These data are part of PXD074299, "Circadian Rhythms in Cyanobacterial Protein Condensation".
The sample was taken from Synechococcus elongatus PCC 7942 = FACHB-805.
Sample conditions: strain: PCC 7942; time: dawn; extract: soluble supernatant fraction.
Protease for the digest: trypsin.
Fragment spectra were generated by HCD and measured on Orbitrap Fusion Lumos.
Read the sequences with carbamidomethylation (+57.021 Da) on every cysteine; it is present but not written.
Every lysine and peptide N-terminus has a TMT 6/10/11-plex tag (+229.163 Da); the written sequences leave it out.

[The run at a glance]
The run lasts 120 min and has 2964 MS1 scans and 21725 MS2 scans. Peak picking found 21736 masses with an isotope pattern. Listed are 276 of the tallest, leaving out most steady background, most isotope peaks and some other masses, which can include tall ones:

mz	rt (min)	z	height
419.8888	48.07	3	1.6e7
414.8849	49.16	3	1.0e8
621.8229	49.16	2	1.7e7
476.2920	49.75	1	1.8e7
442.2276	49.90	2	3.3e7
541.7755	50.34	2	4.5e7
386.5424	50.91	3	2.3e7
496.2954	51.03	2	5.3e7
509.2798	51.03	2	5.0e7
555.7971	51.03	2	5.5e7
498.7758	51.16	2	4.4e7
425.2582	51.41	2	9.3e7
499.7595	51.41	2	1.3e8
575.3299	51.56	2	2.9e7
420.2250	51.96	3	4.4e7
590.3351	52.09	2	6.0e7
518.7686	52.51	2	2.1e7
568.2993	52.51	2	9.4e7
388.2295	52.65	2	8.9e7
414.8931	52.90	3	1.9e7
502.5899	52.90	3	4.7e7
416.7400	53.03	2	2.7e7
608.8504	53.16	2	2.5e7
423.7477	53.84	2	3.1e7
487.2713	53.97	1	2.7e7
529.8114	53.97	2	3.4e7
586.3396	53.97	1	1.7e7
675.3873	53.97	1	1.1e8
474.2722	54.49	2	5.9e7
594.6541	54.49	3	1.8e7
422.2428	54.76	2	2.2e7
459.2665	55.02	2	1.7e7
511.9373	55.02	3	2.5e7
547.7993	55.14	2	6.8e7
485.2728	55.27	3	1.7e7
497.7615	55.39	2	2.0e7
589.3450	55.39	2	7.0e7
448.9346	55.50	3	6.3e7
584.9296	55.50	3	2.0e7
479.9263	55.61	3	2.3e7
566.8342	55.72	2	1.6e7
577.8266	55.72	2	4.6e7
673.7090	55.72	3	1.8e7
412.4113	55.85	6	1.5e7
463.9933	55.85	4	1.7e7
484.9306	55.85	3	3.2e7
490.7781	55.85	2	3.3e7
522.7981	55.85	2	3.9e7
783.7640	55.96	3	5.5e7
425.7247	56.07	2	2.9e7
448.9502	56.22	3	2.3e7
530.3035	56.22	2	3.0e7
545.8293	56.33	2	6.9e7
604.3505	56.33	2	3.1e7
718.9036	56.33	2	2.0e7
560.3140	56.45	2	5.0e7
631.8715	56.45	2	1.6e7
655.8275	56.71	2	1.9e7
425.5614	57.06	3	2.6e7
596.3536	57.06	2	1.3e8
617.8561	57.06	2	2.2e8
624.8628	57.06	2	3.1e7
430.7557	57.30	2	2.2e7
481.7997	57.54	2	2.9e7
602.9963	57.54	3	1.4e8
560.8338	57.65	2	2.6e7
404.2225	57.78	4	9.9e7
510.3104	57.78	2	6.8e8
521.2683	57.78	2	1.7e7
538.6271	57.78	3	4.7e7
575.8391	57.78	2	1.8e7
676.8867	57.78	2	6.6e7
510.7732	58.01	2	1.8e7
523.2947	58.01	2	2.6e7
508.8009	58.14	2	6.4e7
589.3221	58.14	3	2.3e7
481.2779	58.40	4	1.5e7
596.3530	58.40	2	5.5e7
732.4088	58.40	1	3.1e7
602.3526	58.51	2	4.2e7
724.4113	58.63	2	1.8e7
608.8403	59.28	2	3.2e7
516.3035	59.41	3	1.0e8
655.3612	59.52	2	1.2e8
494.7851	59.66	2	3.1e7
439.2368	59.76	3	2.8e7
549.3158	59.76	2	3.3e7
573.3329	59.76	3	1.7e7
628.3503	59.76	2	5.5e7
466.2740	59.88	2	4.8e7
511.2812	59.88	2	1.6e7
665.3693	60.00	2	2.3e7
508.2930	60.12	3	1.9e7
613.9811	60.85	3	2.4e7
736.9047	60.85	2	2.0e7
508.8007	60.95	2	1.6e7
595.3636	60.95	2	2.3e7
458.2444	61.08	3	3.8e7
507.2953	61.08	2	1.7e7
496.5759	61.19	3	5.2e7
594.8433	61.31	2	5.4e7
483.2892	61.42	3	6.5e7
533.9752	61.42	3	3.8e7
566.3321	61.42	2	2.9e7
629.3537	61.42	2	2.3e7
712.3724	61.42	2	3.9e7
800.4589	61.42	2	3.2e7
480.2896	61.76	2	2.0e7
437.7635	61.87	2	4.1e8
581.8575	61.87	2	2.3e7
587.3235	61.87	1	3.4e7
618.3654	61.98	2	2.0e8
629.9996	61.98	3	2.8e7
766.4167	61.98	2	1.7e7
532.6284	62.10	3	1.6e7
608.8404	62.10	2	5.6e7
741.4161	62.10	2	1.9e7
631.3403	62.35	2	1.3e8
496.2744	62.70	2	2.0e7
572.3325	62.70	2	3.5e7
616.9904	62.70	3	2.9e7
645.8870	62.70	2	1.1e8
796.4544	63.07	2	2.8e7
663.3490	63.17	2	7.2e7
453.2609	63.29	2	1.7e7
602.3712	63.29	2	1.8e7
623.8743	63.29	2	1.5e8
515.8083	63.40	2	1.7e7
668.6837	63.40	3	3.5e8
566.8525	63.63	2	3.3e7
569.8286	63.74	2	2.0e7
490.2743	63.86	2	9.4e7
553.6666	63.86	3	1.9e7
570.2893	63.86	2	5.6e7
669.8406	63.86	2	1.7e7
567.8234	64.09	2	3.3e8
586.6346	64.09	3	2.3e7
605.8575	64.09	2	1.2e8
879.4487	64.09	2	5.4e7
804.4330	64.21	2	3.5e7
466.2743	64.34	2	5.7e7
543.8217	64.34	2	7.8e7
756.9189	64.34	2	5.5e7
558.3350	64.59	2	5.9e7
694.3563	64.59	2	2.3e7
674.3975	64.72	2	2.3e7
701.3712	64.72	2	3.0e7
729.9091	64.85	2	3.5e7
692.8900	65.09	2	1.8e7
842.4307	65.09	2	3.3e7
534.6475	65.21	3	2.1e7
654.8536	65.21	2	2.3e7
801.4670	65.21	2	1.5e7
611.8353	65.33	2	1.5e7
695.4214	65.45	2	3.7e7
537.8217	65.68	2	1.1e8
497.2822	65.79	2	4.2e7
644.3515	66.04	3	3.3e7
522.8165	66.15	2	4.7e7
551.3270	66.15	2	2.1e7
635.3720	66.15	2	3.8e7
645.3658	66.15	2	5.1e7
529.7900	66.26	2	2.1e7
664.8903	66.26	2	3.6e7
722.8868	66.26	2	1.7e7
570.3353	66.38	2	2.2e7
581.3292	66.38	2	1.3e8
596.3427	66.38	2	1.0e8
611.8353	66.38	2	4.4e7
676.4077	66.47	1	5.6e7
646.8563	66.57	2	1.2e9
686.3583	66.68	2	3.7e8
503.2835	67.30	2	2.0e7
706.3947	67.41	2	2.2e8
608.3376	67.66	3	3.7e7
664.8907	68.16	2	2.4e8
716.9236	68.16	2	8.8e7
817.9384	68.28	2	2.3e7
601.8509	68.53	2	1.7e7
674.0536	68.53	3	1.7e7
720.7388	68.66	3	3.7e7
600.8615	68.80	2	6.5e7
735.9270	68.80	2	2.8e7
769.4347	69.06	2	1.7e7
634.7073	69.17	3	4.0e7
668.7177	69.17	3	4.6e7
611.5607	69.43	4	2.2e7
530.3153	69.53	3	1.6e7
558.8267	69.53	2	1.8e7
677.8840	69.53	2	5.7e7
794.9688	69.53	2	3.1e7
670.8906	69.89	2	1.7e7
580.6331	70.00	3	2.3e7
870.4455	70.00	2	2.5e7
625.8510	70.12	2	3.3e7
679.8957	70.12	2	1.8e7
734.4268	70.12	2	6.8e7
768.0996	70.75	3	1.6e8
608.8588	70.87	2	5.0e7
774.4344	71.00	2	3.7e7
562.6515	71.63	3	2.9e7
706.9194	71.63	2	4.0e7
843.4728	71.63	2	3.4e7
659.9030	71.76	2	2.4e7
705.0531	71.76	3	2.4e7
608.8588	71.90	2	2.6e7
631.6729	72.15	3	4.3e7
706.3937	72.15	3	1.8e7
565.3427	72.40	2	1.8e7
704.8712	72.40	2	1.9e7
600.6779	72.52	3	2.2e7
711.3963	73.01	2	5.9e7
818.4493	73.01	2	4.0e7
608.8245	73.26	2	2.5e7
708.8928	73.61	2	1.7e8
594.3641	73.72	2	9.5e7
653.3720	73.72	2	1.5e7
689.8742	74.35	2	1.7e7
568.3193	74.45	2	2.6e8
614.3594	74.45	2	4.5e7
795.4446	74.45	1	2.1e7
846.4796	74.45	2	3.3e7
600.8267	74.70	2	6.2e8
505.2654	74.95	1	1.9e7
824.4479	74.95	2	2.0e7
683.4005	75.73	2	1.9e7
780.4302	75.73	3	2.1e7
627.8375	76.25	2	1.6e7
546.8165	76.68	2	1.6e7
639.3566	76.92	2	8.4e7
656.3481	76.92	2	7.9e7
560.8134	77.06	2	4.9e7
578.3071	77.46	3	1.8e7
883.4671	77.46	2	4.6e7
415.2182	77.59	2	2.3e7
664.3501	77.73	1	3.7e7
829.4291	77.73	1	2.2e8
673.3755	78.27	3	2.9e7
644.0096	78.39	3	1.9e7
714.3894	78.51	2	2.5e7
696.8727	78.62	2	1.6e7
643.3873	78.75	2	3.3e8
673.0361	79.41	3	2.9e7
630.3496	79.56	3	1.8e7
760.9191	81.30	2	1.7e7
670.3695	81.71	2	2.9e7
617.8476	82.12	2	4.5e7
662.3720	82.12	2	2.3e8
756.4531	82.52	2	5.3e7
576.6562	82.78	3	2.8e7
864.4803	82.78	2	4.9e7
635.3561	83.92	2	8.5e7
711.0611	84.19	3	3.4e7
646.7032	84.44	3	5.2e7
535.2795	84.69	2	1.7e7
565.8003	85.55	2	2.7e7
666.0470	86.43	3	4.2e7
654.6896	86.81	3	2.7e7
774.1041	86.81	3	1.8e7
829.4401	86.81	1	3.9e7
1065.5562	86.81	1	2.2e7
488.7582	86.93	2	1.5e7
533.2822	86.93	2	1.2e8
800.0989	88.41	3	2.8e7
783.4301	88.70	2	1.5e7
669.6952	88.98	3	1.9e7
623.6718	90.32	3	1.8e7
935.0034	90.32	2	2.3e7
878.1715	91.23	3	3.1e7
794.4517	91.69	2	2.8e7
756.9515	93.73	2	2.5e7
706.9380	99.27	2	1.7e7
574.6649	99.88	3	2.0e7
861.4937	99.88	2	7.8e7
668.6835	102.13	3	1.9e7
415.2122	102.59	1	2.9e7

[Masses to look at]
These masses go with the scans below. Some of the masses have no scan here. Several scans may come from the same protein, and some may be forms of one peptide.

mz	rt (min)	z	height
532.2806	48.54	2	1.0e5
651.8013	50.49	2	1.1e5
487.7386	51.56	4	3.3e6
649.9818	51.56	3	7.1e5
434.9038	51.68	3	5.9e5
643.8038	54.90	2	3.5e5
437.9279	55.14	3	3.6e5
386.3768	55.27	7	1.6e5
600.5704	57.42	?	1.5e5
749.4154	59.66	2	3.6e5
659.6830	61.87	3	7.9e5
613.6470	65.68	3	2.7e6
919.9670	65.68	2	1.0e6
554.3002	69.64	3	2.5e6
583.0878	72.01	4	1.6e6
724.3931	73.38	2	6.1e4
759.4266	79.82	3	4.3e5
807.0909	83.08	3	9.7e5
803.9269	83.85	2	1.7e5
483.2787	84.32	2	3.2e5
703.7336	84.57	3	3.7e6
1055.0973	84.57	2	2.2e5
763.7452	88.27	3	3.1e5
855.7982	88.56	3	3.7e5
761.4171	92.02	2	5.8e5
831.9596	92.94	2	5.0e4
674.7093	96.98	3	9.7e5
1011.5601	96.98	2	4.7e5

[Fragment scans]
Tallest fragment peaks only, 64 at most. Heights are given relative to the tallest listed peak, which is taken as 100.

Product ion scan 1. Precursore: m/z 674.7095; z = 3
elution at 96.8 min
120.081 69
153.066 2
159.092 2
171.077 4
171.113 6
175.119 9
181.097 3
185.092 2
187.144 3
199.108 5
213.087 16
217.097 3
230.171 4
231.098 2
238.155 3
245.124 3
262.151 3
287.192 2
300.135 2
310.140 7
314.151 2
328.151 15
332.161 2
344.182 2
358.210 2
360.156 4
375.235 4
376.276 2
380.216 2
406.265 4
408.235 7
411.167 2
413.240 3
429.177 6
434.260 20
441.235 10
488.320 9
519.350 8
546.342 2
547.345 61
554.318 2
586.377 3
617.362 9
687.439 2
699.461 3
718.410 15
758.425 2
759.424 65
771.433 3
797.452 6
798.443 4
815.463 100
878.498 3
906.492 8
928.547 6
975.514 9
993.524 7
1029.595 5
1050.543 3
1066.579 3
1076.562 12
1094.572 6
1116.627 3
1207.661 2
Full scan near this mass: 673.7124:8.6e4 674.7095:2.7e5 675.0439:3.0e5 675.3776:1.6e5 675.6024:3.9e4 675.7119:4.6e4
Suggested sequence: GFLPDFSTIPTEILSR (prob. 0.99)
Ion assignments: y7 at 815.463; immonium F at 120.081; b5 at 759.424; b3 at 547.345; b2 at 434.260; internal-PD at 213.087; internal-PTE at 328.151; y6 at 718.410; b8-H2O at 1076.562; internal-IPTE at 441.235; b7-H2O at 975.514; y4 at 488.320; y1 at 175.119; y5 at 617.362; a3 at 519.350; b6 at 906.492; y7(2+) at 408.235; internal-PTE-H2O at 310.140; b7 at 993.524; b8 at 1094.572; internal-PT-CO at 171.113; y7-H2O at 797.452; y8 at 928.547; internal-PT at 199.108; y9 at 1029.595; y3 at 375.235; a2 at 406.265; whole tag at 230.171; y7-NH3 at 798.443; internal-PDF at 360.156; y2-NH3 at 245.124; internal-PT-H2O at 181.097; y10 at 1116.627; a6 at 878.498; internal-TIPT at 413.240; y2 at 262.151; a8 at 1066.579; y3-NH3 at 358.210; internal-PD-CO at 185.092; b1 at 287.192; internal-TE at 231.098; internal-PTEIL at 554.318; b9 at 1207.661; internal-TEI at 344.182

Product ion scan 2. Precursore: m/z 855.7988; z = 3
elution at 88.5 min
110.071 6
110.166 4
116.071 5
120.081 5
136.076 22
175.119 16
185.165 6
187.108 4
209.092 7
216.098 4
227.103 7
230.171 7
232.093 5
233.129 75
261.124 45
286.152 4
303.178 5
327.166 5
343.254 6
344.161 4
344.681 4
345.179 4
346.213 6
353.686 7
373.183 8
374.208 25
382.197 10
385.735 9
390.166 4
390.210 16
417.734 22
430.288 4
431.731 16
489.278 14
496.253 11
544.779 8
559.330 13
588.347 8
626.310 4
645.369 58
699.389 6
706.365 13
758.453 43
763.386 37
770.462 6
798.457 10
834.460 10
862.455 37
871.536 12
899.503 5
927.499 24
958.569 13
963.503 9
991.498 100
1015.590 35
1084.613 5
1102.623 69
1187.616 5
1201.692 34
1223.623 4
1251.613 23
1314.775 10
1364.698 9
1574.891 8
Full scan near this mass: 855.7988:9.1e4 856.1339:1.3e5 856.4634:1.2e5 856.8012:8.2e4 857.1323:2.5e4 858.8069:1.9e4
Suggested sequence: LSEM(ox)GVEPYLVSGSLIGVVSQR (prob. 0.99)
Ion assignments: b7 at 991.498; internal-PY-CO at 233.129; y11 at 1102.623; y6 at 645.369; internal-PY at 261.124; y7 at 758.453; b6 at 862.455; b5 at 763.386; y10 at 1015.590; y12 at 1201.692; internal-PYL at 374.208; b7-CH4SO at 927.499; b9 at 1251.613; immonium Y at 136.076; y1 at 175.119; y3 at 390.210; y4 at 489.278; b4 at 706.365; y9 at 958.569; b3 at 559.330; y8 at 871.536; a6 at 834.460; b6-CH4SO at 798.457; y13 at 1314.775; a7 at 963.503; b10 at 1364.698; y3-NH3 at 373.183; y15 at 1574.891; y5 at 588.347; internal-EP-H2O at 209.092; whole tag at 230.171; internal-EP at 227.103; b1 at 343.254; b5-CH4SO at 699.389; b9-CH4SO at 1187.616; internal-SGS at 232.093; y11-H2O at 1084.613; y2 at 303.178; a9 at 1223.623; b2 at 430.288; internal-VS at 187.108; internal-SQ at 216.098; internal-SGSL at 345.179; internal-EPY at 390.166; y2-NH3 at 286.152

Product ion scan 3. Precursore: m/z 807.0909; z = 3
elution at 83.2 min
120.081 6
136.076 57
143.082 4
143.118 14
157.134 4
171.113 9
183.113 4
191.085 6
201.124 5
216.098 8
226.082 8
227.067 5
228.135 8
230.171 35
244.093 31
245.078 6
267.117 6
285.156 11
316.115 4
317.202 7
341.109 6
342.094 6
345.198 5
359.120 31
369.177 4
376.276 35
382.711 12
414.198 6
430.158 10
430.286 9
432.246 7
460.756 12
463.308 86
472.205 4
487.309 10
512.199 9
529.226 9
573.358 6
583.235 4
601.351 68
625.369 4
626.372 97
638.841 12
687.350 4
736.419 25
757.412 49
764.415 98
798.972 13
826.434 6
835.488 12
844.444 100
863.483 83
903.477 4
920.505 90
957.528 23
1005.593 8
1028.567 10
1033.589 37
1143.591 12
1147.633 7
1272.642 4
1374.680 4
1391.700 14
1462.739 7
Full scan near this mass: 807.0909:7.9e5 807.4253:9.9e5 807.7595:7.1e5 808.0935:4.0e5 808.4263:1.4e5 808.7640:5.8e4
Suggested sequence: SLGNYVGLNEDALSMYSK (prob. 0.99)
Ion assignments: y5 at 844.444; b5 at 764.415; y3 at 626.372; b7 at 920.505; y2 at 463.308; b6 at 863.483; b4 at 601.351; immonium Y at 136.076; y4 at 757.412; b8 at 1033.589; whole tag at 230.171; y1 at 376.276; internal-NED at 359.120; internal-NE at 244.093; a5 at 736.419; y6 at 957.528; b11 at 1391.700; internal-LG-CO at 143.118; y8 at 1143.591; a6 at 835.488; internal-LGN at 285.156; y7 at 1028.567; internal-NEDA at 430.158; b3 at 487.309; b2 at 430.286; internal-LG at 171.113; internal-LN at 228.135; internal-NE-H2O at 226.082; a8 at 1005.593; internal-NE-CO at 216.098; b12 at 1462.739; b1 at 317.202; b9 at 1147.633; a4 at 573.358; internal-GLNE at 414.198; internal-ED at 245.078; internal-NED-H2O at 341.109; y5-H2O at 826.434; internal-LS at 201.124; internal-ED-H2O at 227.067; internal-LS-H2O at 183.113; y9 at 1272.642; b11-NH3 at 1374.680; internal-LNED at 472.205; internal-EDA at 316.115; b7-NH3 at 903.477

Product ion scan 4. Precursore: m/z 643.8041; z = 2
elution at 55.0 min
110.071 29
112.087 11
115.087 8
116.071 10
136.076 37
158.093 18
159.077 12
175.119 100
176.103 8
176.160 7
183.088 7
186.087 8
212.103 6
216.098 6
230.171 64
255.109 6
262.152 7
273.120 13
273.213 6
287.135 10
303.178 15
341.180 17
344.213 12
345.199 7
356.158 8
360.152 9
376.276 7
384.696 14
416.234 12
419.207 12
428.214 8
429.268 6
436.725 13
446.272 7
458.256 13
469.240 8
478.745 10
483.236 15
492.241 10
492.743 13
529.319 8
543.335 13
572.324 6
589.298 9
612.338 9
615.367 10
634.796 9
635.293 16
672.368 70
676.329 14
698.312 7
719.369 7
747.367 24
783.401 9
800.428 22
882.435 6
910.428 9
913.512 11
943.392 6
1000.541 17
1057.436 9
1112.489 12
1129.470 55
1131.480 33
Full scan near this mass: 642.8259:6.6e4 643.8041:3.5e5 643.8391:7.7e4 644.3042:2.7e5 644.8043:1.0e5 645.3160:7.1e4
Suggested sequence: NNMSAYSDR (prob. 0.99)
Ion assignments: y1 at 175.119; whole tag at 230.171; immonium Y at 136.076; b5 at 747.367; y1-NH3 at 158.093; p-NH3(2+) at 635.293; b4 at 676.329; b2 at 458.256; y2-NH3 at 273.120; b8 at 1112.489; b1 at 344.213; immonium R-NH3 at 112.087; b6 at 910.428; b3 at 589.298; y3-NH3 at 360.152; p-H2O(2+) at 634.796; a5 at 719.369; y6 at 698.312; a6 at 882.435; y8 at 943.392

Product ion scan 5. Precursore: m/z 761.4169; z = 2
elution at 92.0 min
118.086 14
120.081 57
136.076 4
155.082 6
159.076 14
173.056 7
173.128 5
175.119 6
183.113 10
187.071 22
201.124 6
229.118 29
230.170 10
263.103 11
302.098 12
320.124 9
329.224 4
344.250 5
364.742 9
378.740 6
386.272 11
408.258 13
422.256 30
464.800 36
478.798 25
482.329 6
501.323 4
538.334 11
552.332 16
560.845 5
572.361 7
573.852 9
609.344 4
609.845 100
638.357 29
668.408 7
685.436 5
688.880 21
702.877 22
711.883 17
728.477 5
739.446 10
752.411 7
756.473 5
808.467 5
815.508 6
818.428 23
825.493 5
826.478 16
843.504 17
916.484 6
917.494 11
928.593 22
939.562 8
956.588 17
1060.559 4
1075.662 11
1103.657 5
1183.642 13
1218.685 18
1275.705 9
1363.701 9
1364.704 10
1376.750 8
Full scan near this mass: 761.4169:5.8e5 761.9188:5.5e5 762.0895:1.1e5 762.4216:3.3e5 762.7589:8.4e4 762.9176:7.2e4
Suggested sequence: RLWASLFDGEV (prob. 0.99)
Ion assignments: b8(2+) at 609.845; immonium F at 120.081; b5(2+) at 422.256; b9(2+) at 638.357; y2-H2O at 229.118; b6(2+) at 478.798; internal-GE at 187.071; a6 at 928.593; b10(2+) at 702.877; b8 at 1218.685; b6 at 956.588; b5 at 843.504; b7(2+) at 552.332; b5-NH3 at 826.478; y1 at 118.086; internal-AS at 159.076; internal-DGE at 302.098; internal-FD at 263.103; b1 at 386.272; a7 at 1075.662; whole tag at 230.170; b4-NH3 at 739.446; internal-SL-H2O at 183.113; internal-FDG at 320.124; b9 at 1275.705; b6-NH3 at 939.562; internal-DG at 173.056; b3-NH3 at 668.408; p-H2O(2+) at 752.411; b2-NH3 at 482.329; internal-SL at 201.124; a5 at 815.508; internal-SL-CO at 173.128; b7 at 1103.657; b4 at 756.473; a4 at 728.477; b5-H2O at 825.493; b3 at 685.436
Looks chimeric with: TVAAMDVLAPGIGEIIGGSQR, 3+, precursor 762.09. Ions: y1 at 175.119; b3 at 501.323; b4 at 572.361; b6 at 818.428; y9 at 916.484; b7 at 917.494; y12 at 1183.642

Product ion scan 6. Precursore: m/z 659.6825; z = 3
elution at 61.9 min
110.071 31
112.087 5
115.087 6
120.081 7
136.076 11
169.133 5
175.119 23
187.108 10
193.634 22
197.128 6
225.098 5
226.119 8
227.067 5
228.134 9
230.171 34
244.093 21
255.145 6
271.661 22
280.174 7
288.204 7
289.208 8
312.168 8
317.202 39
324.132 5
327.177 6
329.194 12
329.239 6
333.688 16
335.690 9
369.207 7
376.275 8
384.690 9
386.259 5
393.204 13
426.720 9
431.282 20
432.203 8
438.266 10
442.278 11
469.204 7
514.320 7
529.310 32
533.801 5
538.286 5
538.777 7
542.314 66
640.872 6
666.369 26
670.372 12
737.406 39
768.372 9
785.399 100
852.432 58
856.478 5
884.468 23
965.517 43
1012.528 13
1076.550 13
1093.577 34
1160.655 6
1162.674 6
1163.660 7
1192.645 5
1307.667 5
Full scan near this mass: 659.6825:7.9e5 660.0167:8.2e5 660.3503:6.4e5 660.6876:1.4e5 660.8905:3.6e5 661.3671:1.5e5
Suggested sequence: SPQQDVQIDAHSLGPR (prob. 0.99)
Ion assignments: b5 at 785.399; b3 at 542.314; y8 at 852.432; y9 at 965.517; b1 at 317.202; y7 at 737.406; whole tag at 230.171; y10 at 1093.577; y5 at 529.310; immonium H at 110.071; y6 at 666.369; b6 at 884.468; y1 at 175.119; internal-QD at 244.093; y6(2+) at 333.688; b7 at 1012.528; y10-NH3 at 1076.550; y3 at 329.194; b4 at 670.372; y4 at 442.278; y8(2+) at 426.720; internal-VQ at 228.134; internal-PQ at 226.119; a1 at 289.208; y3-NH3 at 312.168; y7(2+) at 369.207; a3 at 514.320; internal-PQQD at 469.204; y10-NH3(2+) at 538.777; y2-NH3 at 255.145; y10-H2O(2+) at 538.286; internal-DAH at 324.132; y12 at 1307.667; immonium R-NH3 at 112.087; y11 at 1192.645; a2 at 386.259; internal-HS at 225.098; a6 at 856.478

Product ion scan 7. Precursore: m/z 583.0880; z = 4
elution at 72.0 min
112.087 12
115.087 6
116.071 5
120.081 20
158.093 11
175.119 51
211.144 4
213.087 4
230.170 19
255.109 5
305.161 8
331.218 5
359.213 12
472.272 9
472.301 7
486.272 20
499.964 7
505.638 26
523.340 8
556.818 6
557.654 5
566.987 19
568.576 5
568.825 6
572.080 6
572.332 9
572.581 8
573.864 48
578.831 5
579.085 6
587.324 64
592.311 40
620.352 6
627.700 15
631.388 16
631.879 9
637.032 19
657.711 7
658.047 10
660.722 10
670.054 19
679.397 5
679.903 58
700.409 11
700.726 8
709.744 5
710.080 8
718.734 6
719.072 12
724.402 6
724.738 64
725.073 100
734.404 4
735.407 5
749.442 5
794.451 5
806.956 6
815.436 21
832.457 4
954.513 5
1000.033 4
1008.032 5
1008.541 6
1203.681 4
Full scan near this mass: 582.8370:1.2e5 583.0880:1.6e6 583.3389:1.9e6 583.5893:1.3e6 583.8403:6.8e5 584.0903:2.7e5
Suggested sequence: ELDLDRPDTGKPLVFR (prob. 0.99)
Ion assignments: b3 at 587.324; y10(2+) at 679.903; y1 at 175.119; y8(2+) at 573.864; b8(2+) at 592.311; y11(3+) at 505.638; b5 at 815.436; immonium F at 120.081; b6(2+) at 486.272; whole tag at 230.170; b14(3+) at 670.054; b11(3+) at 566.987; b13(3+) at 637.032; y5 at 631.388; b1 at 359.213; b15(3+) at 719.072; immonium R-NH3 at 112.087; b4 at 700.409; y1-NH3 at 158.093; y15(3+) iso1 at 658.047; y2-NH3 at 305.161; y7(2+) at 523.340; y15(3+) at 657.711; b2 at 472.301; p-NH3(4+) iso1 at 579.085; y12-NH3(2+) at 806.956; y11-NH3(2+) at 749.442; p-NH3(4+) at 578.831; b6-NH3 at 954.513; a1 at 331.218; internal-PD at 213.087; internal-PL at 211.144

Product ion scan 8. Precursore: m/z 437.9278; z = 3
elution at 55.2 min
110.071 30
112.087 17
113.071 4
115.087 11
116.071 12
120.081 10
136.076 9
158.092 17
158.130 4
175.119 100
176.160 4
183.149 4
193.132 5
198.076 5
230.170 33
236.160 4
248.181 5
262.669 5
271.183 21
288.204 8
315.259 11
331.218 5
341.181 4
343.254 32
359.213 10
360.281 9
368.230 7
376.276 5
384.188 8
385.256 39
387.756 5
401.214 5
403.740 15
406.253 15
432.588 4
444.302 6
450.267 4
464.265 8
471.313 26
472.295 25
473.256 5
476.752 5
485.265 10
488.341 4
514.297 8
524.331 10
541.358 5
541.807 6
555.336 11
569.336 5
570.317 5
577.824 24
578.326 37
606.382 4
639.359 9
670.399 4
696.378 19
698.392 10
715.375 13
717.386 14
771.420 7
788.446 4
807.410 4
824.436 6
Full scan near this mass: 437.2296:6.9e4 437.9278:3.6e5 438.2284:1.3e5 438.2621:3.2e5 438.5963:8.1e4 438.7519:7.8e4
Suggested sequence: LQQGDRPLR (prob. 0.99)
Ion assignments: y1 at 175.119; y3 at 385.256; whole tag at 230.170; b1 at 343.254; b2 at 471.313; y4(2+) at 271.183; y6-NH3 at 696.378; y1-NH3 at 158.092; immonium R-NH3 at 112.087; a1 at 315.259; y4-NH3 at 524.331; y8(2+) at 485.265; b6(2+) at 464.265; y2 at 288.204; y3-NH3 at 368.230; b5 at 771.420; y7-NH3 at 824.436; y3(2+) at 193.132; y4-NH3(2+) at 262.669; y8-NH3(2+) at 476.752; b8(2+) at 569.336; y4 at 541.358

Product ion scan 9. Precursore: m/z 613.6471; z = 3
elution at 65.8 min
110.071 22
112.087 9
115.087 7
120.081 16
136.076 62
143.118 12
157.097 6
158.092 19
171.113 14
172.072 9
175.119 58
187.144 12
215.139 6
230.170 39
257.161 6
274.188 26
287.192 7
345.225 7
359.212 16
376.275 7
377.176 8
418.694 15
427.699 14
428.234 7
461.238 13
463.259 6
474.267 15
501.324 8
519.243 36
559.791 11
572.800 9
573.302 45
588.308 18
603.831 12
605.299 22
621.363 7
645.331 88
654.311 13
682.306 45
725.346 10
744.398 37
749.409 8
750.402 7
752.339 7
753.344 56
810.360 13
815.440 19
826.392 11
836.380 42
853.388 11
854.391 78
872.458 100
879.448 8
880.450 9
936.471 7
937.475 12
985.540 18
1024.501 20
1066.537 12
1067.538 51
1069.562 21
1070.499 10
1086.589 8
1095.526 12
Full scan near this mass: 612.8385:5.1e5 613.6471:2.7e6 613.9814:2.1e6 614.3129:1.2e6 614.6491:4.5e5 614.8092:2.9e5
Suggested sequence: ECYATIGAVGNAEVR (prob. 0.99)
Ion assignments: y9 at 872.458; y6 at 645.331; b5 at 854.391; immonium Y at 136.076; y1 at 175.119; b4 at 753.344; a8 at 1067.538; b3 at 682.306; b5-H2O at 836.380; whole tag at 230.170; y7 at 744.398; b2 at 519.243; y2 at 274.188; y11-NH3 at 1069.562; b7 at 1024.501; y8 at 815.440; y1-NH3 at 158.092; y10 at 985.540; y5 at 588.308; b1 at 359.212; y4 at 474.267; internal-IG at 171.113; a3 at 654.311; internal-IG-CO at 143.118; internal-TI-CO at 187.144; b8 at 1095.526; a5 at 826.392; a4 at 725.346; internal-GN at 172.072; immonium R-NH3 at 112.087; y11 at 1086.589; internal-VG at 157.097; y2-NH3 at 257.161; internal-TI at 215.139

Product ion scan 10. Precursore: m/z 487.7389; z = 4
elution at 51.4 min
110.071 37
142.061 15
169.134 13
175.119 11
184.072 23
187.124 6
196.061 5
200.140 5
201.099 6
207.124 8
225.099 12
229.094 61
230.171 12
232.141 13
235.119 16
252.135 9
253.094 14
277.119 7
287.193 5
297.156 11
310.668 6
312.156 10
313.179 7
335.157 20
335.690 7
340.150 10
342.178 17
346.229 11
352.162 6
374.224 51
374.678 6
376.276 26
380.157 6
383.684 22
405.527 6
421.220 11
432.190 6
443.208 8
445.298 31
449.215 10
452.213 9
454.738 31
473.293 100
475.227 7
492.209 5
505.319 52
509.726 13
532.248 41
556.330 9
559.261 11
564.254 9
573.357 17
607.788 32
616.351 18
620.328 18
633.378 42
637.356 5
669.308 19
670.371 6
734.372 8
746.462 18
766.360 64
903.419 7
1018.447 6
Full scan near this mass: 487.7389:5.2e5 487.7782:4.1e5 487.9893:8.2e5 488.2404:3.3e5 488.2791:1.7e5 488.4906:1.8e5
Suggested sequence: GSVM(ox)NPVDHPHGGGEGR (prob. 0.99)
Ion assignments: b3 at 473.293; y8 at 766.360; b2 at 374.224; y6 at 532.248; immonium H at 110.071; y12(2+) at 607.788; a3 at 445.298; y8(2+) at 383.684; y7(2+) at 335.157; y7 at 669.308; b4 at 620.328; internal-HP at 235.119; internal-DH at 253.094; y2 at 232.141; y10(2+) at 509.726; whole tag at 230.171; internal-DH-CO at 225.099; y11(2+) at 559.261; a2 at 346.229; y1 at 175.119; internal-PVDH at 449.215; internal-PVD at 312.156; y10(3+) at 340.150; b4-CH4SO at 556.330; y9(2+) at 452.213; b5 at 734.372; internal-HP-CO at 207.124; y9-H2O(2+) at 443.208; y5 at 475.227; y9 at 903.419; b5-CH4SO at 670.371; y8-H2O(2+) at 374.678; internal-VDH at 352.162; y10 at 1018.447; y12(3+) at 405.527; b1 at 287.193

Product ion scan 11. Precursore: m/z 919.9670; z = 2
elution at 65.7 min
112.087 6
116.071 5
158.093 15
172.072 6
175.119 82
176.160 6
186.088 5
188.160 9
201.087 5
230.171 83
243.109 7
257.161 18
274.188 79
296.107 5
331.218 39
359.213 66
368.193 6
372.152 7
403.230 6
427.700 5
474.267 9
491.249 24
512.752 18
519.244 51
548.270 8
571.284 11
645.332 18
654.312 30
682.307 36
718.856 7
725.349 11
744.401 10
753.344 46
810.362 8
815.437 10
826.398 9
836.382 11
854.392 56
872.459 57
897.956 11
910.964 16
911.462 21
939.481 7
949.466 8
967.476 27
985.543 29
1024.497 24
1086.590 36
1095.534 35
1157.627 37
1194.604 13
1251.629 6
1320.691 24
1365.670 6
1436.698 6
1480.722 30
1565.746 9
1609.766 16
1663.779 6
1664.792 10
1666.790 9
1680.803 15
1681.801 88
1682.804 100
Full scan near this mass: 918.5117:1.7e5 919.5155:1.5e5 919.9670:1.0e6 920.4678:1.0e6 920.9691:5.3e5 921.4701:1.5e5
The same neutral mass as scan 9, in a different charge state and at about the same time. The peaks in common include scan 9's y2, y4, y6, y7, y8, y9, y10 and y11.
Suggested sequence: ECYATIGAVGNAEVR (prob. 0.99)
Ion assignments: whole tag at 230.171; y1 at 175.119; y2 at 274.188; b1 at 359.213; y9 at 872.459; b5 at 854.392; b2 at 519.244; b4 at 753.344; a1 at 331.218; y12 at 1157.627; b3 at 682.307; y11 at 1086.590; b8 at 1095.534; a3 at 654.312; y14 at 1480.722; y10 at 985.543; b6 at 967.476; b7 at 1024.497; y13 at 1320.691; a2 at 491.249; p-NH3(2+) at 911.462; y2-NH3 at 257.161; y6 at 645.332; p-H2O(2+) at 910.964; y1-NH3 at 158.093; b9 at 1194.604; a4 at 725.349; y5-NH3 at 571.284; b5-H2O at 836.382; y7 at 744.401; y8 at 815.437; a5 at 826.398; y4 at 474.267; b13 at 1565.746; b6-H2O at 949.466; internal-GNAE at 372.152; internal-GNA at 243.109; a6 at 939.481; y3 at 403.230; internal-GN at 172.072; b11 at 1365.670; immonium R-NH3 at 112.087; b12 at 1436.698; b10 at 1251.629; internal-NA at 186.088; internal-AE at 201.087

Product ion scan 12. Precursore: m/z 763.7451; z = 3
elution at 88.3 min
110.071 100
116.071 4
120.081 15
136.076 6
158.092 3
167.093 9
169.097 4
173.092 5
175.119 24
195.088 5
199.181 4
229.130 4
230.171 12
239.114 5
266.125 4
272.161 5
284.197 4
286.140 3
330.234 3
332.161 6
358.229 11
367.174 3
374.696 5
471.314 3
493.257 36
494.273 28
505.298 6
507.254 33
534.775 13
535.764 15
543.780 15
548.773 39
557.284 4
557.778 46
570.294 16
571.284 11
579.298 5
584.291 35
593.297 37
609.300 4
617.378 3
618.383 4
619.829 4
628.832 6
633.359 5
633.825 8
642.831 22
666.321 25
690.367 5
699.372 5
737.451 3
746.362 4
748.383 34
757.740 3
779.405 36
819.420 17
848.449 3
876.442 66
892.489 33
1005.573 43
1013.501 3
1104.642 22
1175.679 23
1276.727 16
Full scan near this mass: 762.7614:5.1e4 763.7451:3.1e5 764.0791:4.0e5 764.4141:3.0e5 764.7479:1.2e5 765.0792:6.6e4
Suggested sequence: QFQDAGHTAVLIIGDFTAR (prob. 0.99)
Ion assignments: immonium H at 110.071; b6 at 876.442; b8(2+) at 557.778; y9 at 1005.573; b8-H2O(2+) at 548.773; b9(2+) at 593.297; y7 at 779.405; b9-H2O(2+) at 584.291; b4 at 748.383; b7(2+) at 507.254; y8 at 892.489; y4 at 494.273; y6 at 666.321; y1 at 175.119; y11 at 1175.679; b10(2+) at 642.831; y10 at 1104.642; b5 at 819.420; y12 at 1276.727; immonium F at 120.081; whole tag at 230.171; b1 at 358.229; internal-GH-CO at 167.093; b10-H2O(2+) at 633.825; b2 at 505.298; internal-TA at 173.092; internal-GH at 195.088; b3 at 633.359; b11(2+) at 699.372; internal-HT at 239.114; internal-TAV at 272.161; b11-H2O(2+) at 690.367; y2-NH3 at 229.130; internal-AGH at 266.125; internal-AVL at 284.197; y5 at 609.300; y1-NH3 at 158.092; p-H2O(3+) at 757.740; internal-AGHT at 367.174; a1 at 330.234; a6 at 848.449; b7 at 1013.501; internal-IGD at 286.140

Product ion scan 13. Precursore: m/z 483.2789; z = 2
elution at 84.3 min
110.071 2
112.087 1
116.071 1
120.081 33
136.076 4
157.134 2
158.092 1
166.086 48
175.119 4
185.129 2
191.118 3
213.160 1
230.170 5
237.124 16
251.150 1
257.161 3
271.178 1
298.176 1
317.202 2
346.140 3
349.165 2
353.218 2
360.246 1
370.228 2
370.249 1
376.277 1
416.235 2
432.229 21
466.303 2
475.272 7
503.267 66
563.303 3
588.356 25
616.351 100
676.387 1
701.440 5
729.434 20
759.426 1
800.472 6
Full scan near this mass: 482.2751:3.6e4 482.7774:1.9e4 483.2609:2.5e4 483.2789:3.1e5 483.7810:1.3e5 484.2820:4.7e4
Suggested sequence: SDALIAF (prob. 0.99)
Ion assignments: b4 at 616.351; b3 at 503.267; y1 at 166.086; immonium F at 120.081; a4 at 588.356; b2 at 432.229; b5 at 729.434; y2 at 237.124; a3 at 475.272; b6 at 800.472; whole tag at 230.170; a5 at 701.440; internal-AL-CO at 157.134; b1 at 317.202; internal-AL at 185.129

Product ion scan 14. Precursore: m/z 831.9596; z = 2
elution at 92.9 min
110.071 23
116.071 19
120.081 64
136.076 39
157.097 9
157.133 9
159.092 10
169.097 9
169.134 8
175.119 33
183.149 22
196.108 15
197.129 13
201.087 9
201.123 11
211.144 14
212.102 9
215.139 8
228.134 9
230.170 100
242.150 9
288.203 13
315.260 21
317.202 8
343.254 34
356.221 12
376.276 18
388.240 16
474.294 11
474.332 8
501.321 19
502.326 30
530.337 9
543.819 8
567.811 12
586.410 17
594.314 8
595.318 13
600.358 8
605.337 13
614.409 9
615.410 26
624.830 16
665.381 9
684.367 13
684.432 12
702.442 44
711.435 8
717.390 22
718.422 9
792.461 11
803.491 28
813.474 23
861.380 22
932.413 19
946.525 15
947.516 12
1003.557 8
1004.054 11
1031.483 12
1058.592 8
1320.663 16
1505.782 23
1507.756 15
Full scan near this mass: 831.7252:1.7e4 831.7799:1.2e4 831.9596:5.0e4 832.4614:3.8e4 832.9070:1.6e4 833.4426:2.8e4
Suggested sequence: LMMLLDAQTELR (prob. 0.95)
Ion assignments: whole tag at 230.170; b1 at 343.254; y1 at 175.119; y6 at 717.390; a1 at 315.260; y11 at 1320.663; b6 at 946.525; y10(2+) at 595.318; b3 at 605.337; y2 at 288.203; b6 iso1 at 947.516; b2 at 474.294; b4 at 718.422; y9 at 1058.592

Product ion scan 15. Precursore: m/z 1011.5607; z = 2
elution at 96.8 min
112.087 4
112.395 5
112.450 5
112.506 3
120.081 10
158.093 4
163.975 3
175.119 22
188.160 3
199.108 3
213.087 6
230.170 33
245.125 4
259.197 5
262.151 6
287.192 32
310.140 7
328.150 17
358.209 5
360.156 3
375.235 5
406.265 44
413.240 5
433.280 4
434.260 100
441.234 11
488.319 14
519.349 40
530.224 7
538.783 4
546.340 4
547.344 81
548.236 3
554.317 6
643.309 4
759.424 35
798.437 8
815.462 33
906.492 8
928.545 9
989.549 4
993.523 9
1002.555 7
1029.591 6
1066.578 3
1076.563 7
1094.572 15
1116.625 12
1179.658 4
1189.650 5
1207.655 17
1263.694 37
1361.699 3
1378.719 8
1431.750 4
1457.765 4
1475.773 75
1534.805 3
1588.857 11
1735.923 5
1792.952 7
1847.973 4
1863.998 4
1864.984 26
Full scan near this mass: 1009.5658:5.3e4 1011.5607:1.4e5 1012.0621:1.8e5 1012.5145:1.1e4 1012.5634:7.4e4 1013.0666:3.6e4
The same neutral mass as scan 1, in a different charge state and at about the same time. Shared peaks include scan 1's y1, y2, y3, y4, y7, y8, y9 and y10.
Suggested sequence: GFLPDFSTIPTEILSR (prob. 0.99)
Ion assignments: b2 at 434.260; b3 at 547.344; y13 at 1475.773; a2 at 406.265; a3 at 519.349; y11 at 1263.694; b5 at 759.424; y7 at 815.462; whole tag at 230.170; b1 at 287.192; y1 at 175.119; b9 at 1207.655; internal-PTE at 328.150; b8 at 1094.572; y4 at 488.319; y10 at 1116.625; internal-IPTE at 441.234; y14 at 1588.857; immonium F at 120.081; y8 at 928.545; b7 at 993.523; y7-NH3 at 798.437; b6 at 906.492; y12 at 1378.719; internal-PTE-H2O at 310.140; b8-H2O at 1076.563; p-H2O(2+) at 1002.555; internal-PD at 213.087; internal-PTEIL at 554.317; y9 at 1029.591; y2 at 262.151; y3 at 375.235; a1 at 259.197; y15 at 1735.923; y3-NH3 at 358.209; internal-TIPT at 413.240; b9-H2O at 1189.650; y13-H2O at 1457.765; y2-NH3 at 245.125; a9 at 1179.658; immonium R-NH3 at 112.087; y1-NH3 at 158.093; internal-PT at 199.108; internal-PDF at 360.156; b12 at 1534.805; a8 at 1066.578; y12-NH3 at 1361.699; internal-PDFST at 548.236

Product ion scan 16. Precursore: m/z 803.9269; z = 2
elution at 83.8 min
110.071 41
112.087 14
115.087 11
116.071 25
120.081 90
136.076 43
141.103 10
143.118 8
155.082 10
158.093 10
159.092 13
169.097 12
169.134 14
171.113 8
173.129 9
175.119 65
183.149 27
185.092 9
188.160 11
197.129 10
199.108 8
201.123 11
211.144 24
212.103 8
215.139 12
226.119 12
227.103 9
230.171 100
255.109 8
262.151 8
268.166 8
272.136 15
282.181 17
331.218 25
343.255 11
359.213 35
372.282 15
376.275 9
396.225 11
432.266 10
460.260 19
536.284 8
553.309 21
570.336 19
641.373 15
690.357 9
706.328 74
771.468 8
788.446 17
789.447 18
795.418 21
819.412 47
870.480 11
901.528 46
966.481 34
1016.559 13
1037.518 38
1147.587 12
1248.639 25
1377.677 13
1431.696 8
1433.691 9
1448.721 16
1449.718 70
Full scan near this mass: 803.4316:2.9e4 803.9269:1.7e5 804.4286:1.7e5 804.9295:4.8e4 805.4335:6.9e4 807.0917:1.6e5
Suggested sequence: ETMDIFAPLANR (prob. 0.99)
Ion assignments: whole tag at 230.171; immonium F at 120.081; b4 at 706.328; y1 at 175.119; b5 at 819.412; y8 at 901.528; b7 at 1037.518; b1 at 359.213; b6 at 966.481; internal-PL-CO at 183.149; a1 at 331.218; y11 at 1248.639; internal-PL at 211.144; y5-NH3 at 553.309; p-NH3(2+) at 795.418; b2 at 460.260; y5 at 570.336; y7 at 788.446; internal-APL at 282.181; y6 at 641.373; y2-NH3 at 272.136; immonium R-NH3 at 112.087; y9 at 1016.559; internal-AP at 169.097; y10 at 1147.587; internal-PLAN at 396.225; y1-NH3 at 158.093; internal-AP-CO at 141.103; a2 at 432.266

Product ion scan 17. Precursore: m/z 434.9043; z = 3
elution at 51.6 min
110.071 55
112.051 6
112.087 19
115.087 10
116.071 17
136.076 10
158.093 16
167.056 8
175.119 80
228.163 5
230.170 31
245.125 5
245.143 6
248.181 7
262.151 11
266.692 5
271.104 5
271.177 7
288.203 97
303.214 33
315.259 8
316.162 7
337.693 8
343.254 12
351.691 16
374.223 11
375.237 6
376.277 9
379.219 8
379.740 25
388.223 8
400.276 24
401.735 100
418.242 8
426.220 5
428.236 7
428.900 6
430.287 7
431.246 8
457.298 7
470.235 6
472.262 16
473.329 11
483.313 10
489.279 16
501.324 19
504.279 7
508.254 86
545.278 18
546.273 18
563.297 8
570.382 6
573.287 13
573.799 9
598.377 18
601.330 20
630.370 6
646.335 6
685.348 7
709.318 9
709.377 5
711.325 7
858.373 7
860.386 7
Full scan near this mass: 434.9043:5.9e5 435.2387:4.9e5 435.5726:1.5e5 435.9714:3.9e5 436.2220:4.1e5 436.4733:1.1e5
Suggested sequence: GSGDRPTDIR (prob. 0.90)
Ion assignments: y2 at 288.203; b8(2+) at 508.254; y1 at 175.119; whole tag at 230.170; y5 at 601.330; immonium R-NH3 at 112.087; b4 at 546.273; y1-NH3 at 158.093; b5(2+) at 351.691; b2 at 374.223; y6(2+) at 379.219; b3 at 431.246; y2-NH3 at 271.177; b5-NH3 at 685.348; y4 at 504.279; p-H2O(3+) at 428.900; internal-DRPT at 470.235

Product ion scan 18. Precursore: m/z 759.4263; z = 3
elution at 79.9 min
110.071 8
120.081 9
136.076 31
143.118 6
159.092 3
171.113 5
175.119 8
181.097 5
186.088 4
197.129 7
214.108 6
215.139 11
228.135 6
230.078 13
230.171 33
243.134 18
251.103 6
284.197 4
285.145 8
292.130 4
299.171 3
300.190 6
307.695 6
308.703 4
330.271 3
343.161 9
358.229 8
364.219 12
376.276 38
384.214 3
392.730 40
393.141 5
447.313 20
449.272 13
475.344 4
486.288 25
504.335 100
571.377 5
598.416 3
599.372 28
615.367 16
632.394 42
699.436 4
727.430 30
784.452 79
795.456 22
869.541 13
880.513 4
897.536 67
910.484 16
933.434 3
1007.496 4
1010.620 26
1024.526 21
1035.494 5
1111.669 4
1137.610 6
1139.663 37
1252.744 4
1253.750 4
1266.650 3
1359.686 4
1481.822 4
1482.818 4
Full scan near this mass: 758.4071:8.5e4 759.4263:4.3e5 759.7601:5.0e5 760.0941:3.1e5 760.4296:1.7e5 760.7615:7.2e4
Suggested sequence: QQLQGLLEINDYQGAK (prob. 0.99)
Ion assignments: y3 at 504.335; b5 at 784.452; b6 at 897.536; y4 at 632.394; y1 at 376.276; b8 at 1139.663; whole tag at 230.171; immonium Y at 136.076; b4 at 727.430; b3 at 599.372; b7 at 1010.620; b2 at 486.288; y5 at 795.456; y7 at 1024.526; y2 at 447.313; internal-LE at 243.134; y4-NH3 at 615.367; y6 at 910.484; internal-ND at 230.078; a6 at 869.541; internal-LE-CO at 215.139; internal-IND at 343.161; b1 at 358.229; internal-GL-CO at 143.118; internal-IN at 228.135; y8 at 1137.610; a3 at 571.377; internal-NDY at 393.141; internal-GL at 171.113; y7-NH3 at 1007.496; b9 iso1 at 1253.750; b11 iso1 at 1482.818; internal-QG at 186.088; b9 at 1252.744; b11 at 1481.822; internal-GLL at 284.197; a8 at 1111.669; internal-YQ at 292.130; a4 at 699.436; b6-NH3 at 880.513; y9 at 1266.650; internal-LQG at 299.171

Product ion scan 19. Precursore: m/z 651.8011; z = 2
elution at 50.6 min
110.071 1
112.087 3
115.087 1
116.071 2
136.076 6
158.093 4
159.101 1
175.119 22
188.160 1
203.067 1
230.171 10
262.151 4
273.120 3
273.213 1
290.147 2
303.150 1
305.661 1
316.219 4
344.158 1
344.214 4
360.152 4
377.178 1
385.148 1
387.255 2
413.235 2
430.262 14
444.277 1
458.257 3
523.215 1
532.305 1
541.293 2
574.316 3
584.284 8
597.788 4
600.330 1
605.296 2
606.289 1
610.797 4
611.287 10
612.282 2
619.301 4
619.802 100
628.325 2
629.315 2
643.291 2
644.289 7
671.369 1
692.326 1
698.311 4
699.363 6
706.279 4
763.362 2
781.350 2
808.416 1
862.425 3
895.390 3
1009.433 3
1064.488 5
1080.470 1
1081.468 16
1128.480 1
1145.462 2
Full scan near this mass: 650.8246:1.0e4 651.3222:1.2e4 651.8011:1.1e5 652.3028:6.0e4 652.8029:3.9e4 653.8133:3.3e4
Against scan 4, the neutral mass is about 15.99 Da heavier. The peaks in common include that scan's b1, b2, y1 and y6. Shifted by that mass: that scan's b3 to 605.296, b4 to 692.326, b5 to 763.362, b8 to 1128.480.
Suggested sequence: NNM(ox)SAYSDR (prob. 0.99)
Ion assignments: p-CH4SO(2+) at 619.802; y1 at 175.119; a2 at 430.262; whole tag at 230.171; immonium Y at 136.076; b5-CH4SO at 699.363; b8-CH4SO at 1064.488; a1 at 316.219; y3-NH3 at 360.152; y1-NH3 at 158.093; y6 at 698.311; b1 at 344.214; b2 at 458.257; y2-NH3 at 273.120; immonium R-NH3 at 112.087; b6-CH4SO at 862.425; y8-CH4SO at 895.390; b4-CH4SO at 628.325; b5 at 763.362; y7-CH4SO at 781.350; y2 at 290.147; p-NH3(2+) at 643.291; b3 at 605.296; b3-CH4SO at 541.293; y4-NH3 at 523.215; b3 iso1 at 606.289; y3 at 377.178; b4 at 692.326; b8 at 1128.480

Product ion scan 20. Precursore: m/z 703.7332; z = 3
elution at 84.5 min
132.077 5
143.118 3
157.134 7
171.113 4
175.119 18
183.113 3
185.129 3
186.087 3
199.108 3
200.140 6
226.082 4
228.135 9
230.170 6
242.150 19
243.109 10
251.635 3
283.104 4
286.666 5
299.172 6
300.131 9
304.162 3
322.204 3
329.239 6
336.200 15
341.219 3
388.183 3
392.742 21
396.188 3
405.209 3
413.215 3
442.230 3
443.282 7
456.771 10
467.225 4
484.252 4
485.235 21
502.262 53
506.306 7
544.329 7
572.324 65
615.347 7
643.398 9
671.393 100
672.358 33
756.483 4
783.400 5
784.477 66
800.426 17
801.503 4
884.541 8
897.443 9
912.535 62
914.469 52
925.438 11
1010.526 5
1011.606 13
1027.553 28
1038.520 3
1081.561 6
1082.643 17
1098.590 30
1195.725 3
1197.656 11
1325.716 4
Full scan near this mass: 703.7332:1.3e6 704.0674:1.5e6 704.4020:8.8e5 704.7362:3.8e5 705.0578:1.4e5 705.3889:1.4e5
Suggested sequence: VNEVLQVAINQGLPTER (prob. 0.99)
Ion assignments: b4 at 671.393; b5 at 784.477; b3 at 572.324; b6 at 912.535; y4 at 502.262; y8 at 914.469; y10 at 1098.590; y9 at 1027.553; y4-NH3 at 485.235; internal-LQ at 242.150; y1 at 175.119; b8 at 1082.643; y7 at 800.426; b7 at 1011.606; y11 at 1197.656; internal-NQ at 243.109; internal-NQG at 300.131; a4 at 643.398; y8-NH3 at 897.443; internal-QV at 228.135; a6 at 884.541; internal-AI-CO at 157.134; b2 at 443.282; y5 at 615.347; a3 at 544.329; whole tag at 230.170; y5-H2O(2+) at 299.172; y10-NH3 at 1081.561; internal-QV-CO at 200.140; b1 at 329.239; y7-NH3 at 783.400; y9-NH3 at 1010.526; internal-VA at 171.113; y4-H2O at 484.252; a5 at 756.483; y12 at 1325.716; internal-AI at 185.129; internal-VLQ at 341.219; y3 at 405.209; internal-INQG at 413.215; y3-NH3 at 388.183; b9 at 1195.725; internal-VA-CO at 143.118; internal-QG at 186.087; internal-PT at 199.108; y2 at 304.162; y4(2+) at 251.635

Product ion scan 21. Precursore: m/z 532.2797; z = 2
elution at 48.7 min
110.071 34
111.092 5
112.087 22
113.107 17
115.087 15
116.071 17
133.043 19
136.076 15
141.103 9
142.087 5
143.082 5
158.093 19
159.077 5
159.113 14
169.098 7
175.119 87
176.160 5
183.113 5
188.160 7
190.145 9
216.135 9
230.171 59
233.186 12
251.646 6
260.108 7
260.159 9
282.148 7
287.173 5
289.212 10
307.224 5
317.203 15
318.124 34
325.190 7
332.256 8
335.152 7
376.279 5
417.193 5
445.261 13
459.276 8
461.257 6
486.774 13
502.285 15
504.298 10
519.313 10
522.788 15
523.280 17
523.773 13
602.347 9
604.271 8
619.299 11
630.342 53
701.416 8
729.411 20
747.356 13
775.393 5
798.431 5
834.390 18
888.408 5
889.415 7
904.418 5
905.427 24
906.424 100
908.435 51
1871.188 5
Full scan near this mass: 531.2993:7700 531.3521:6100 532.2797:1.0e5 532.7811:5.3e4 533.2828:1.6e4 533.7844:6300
Suggested sequence: SQGQVCR (prob. 0.99)
Ion assignments: y1 at 175.119; whole tag at 230.171; b4 at 630.342; y2-NH3 at 318.124; immonium R-NH3 at 112.087; b5 at 729.411; y1-NH3 at 158.093; immonium C(cam) at 133.043; p-H2O(2+) at 523.280; b3 at 502.285; b1 at 317.203; b2 at 445.261; p-H2O(2+) iso1 at 523.773; y6 at 747.356; y5 at 619.299; a4 at 602.347; a5 at 701.416; y2 at 335.152; y3-NH3 at 417.193

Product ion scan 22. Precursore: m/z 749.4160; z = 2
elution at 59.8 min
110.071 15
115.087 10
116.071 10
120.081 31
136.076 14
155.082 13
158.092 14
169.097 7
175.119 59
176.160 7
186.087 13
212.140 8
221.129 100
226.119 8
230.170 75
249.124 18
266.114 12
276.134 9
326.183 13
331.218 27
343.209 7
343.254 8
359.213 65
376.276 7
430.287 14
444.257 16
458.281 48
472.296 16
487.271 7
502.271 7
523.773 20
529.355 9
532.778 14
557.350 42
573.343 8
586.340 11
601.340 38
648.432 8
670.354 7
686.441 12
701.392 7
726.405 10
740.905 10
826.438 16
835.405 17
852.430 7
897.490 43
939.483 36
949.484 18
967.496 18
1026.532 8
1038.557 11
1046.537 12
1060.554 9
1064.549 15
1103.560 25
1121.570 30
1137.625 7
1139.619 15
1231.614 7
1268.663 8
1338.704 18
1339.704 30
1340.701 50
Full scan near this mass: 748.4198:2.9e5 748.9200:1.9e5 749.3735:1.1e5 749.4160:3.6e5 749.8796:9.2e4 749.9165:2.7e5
Suggested sequence: ELEPQIQQQR (prob. 0.99)
Ion assignments: whole tag at 230.170; b1 at 359.213; y1 at 175.119; y7 at 897.490; b3 at 601.340; a1 at 331.218; b2 at 472.296; y9 at 1139.619; y1-NH3 at 158.092; p-NH3(2+) at 740.905; a3 at 573.343; y8 at 1026.532

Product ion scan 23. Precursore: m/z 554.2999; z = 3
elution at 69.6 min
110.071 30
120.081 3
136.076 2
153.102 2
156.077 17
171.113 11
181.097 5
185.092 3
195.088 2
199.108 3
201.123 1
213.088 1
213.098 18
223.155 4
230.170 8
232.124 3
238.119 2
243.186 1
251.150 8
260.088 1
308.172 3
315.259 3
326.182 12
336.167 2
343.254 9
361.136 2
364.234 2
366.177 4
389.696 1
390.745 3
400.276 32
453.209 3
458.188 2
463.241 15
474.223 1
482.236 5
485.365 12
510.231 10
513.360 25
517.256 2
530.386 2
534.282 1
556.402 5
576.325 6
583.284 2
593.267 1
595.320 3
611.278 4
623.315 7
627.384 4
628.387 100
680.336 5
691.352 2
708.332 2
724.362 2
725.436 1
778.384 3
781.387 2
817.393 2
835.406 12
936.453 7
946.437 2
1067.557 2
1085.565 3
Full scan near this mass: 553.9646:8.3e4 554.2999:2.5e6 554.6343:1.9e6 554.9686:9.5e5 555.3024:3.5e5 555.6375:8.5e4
Suggested sequence: LGIDPTGSDIHLGH (prob. 0.99)
Ion assignments: b4 at 628.387; b2 at 400.276; immonium H at 110.071; b3 at 513.360; y2 at 213.098; y1 at 156.077; y4 at 463.241; y3 at 326.182; a3 at 485.365; y8 at 835.406; internal-GI at 171.113; b1 at 343.254; whole tag at 230.170; internal-IH at 251.150; y9 at 936.453; y5 at 576.325; internal-PT-H2O at 181.097; internal-IH-CO at 223.155; internal-DIH at 366.177; y4(2+) at 232.124; y7 at 778.384; internal-PT at 199.108; y3-H2O at 308.172; internal-DP-CO at 185.092; b9 at 1085.565; a1 at 315.259; internal-SDIH at 453.209; y6 at 691.352; internal-PTGSD at 458.188; internal-IHL at 364.234; y2-H2O at 195.088; y8-H2O at 817.393; b9-H2O at 1067.557; internal-TGSD at 361.136; y10(2+) at 517.256; internal-DP at 213.088; internal-GSD at 260.088; y7(2+) at 389.696; b5 at 725.436

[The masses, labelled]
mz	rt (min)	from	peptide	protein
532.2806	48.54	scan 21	SQGQVCR	ATPase (Q31LG8)
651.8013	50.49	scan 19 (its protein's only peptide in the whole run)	NNM(ox)SAYSDR	Cytochrome C6-2 (Q31K47) (rests on one peptide)
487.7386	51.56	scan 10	GSVM(ox)NPVDHPHGGGEGR	rplB
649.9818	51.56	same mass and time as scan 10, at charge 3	GSVM(ox)NPVDHPHGGGEGR	rplB
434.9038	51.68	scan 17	GSGDRPTDIR	Exonuclease RecJ (Q31QX0)
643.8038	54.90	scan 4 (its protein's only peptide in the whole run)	NNMSAYSDR	Cytochrome C6-2 (Q31K47) (rests on one peptide)
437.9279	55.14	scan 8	LQQGDRPLR	tyrS
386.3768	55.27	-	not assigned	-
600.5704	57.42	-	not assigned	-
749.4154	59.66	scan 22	ELEPQIQQQR	Exonuclease RecJ (Q31QX0)
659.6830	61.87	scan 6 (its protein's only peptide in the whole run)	SPQQDVQIDAHSLGPR	Coenzyme Q-binding protein COQ10 START domain-containing protein (Q31PK7) (rests on one peptide)
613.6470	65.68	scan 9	ECYATIGAVGNAEVR	rplB
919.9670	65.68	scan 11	ECYATIGAVGNAEVR	rplB
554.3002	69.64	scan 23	LGIDPTGSDIHLGH	tyrS
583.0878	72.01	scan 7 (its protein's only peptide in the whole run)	ELDLDRPDTGKPLVFR	Ferredoxin like protein (Q31PU1) (rests on one peptide)
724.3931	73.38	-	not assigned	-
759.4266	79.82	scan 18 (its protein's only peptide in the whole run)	QQLQGLLEINDYQGAK	Magnesium transporter MgtE (Q31NS0) (rests on one peptide)
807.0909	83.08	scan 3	SLGNYVGLNEDALSMYSK	tyrS
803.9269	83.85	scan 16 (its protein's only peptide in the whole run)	ETMDIFAPLANR	Metal dependent phosphohydrolase (Q31NG2) (rests on one peptide)
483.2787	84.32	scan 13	SDALIAF	DUF3038 domain-containing protein (Q31KD4)
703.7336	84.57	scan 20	VNEVLQVAINQGLPTER	ATPase (Q31LG8)
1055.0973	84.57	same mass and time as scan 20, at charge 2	VNEVLQVAINQGLPTER	ATPase (Q31LG8)
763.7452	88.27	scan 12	QFQDAGHTAVLIIGDFTAR	tyrS
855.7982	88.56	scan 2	LSEM(ox)GVEPYLVSGSLIGVVSQR	ATPase (Q31LG8)
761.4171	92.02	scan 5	RLWASLFDGEV	DUF3038 domain-containing protein (Q31KD4)
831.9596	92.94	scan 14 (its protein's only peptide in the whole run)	LMMLLDAQTELR	sigA2 (rests on one peptide)
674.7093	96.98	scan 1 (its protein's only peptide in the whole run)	GFLPDFSTIPTEILSR	Aminotransferase (Q31M95) (rests on one peptide)
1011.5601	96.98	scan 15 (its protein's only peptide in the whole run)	GFLPDFSTIPTEILSR	Aminotransferase (Q31M95) (rests on one peptide)

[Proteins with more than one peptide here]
- Scans 2, 20 and 21: 3 peptides of ATPase (Synpcc7942_2071, Q31LG8). These scans cover residues 474-495, 546-552 and 571-587 of its 666 residues.
- Scans 3, 8, 12 and 23: 4 peptides of Tyrosine--tRNA ligase (tyrS, Q31K19). These scans cover residues 33-41, 44-57, 66-84 and 239-256 of its 402 residues.
- Scans 5 and 13: 2 peptides of DUF3038 domain-containing protein (Synpcc7942_2455, Q31KD4). These scans cover residues 143-149 and 200-210 of its 210 residues.
- Scans 9, 10 and 11: 2 peptides of Large ribosomal subunit protein uL2 (rplB, Q31L10). These scans cover residues 187-201 and 222-238 of its 287 residues.
- Scans 17 and 22: 2 peptides of Exonuclease RecJ (Synpcc7942_0517, Q31QX0). These scans cover residues 287-296 and 352-361 of its 775 residues.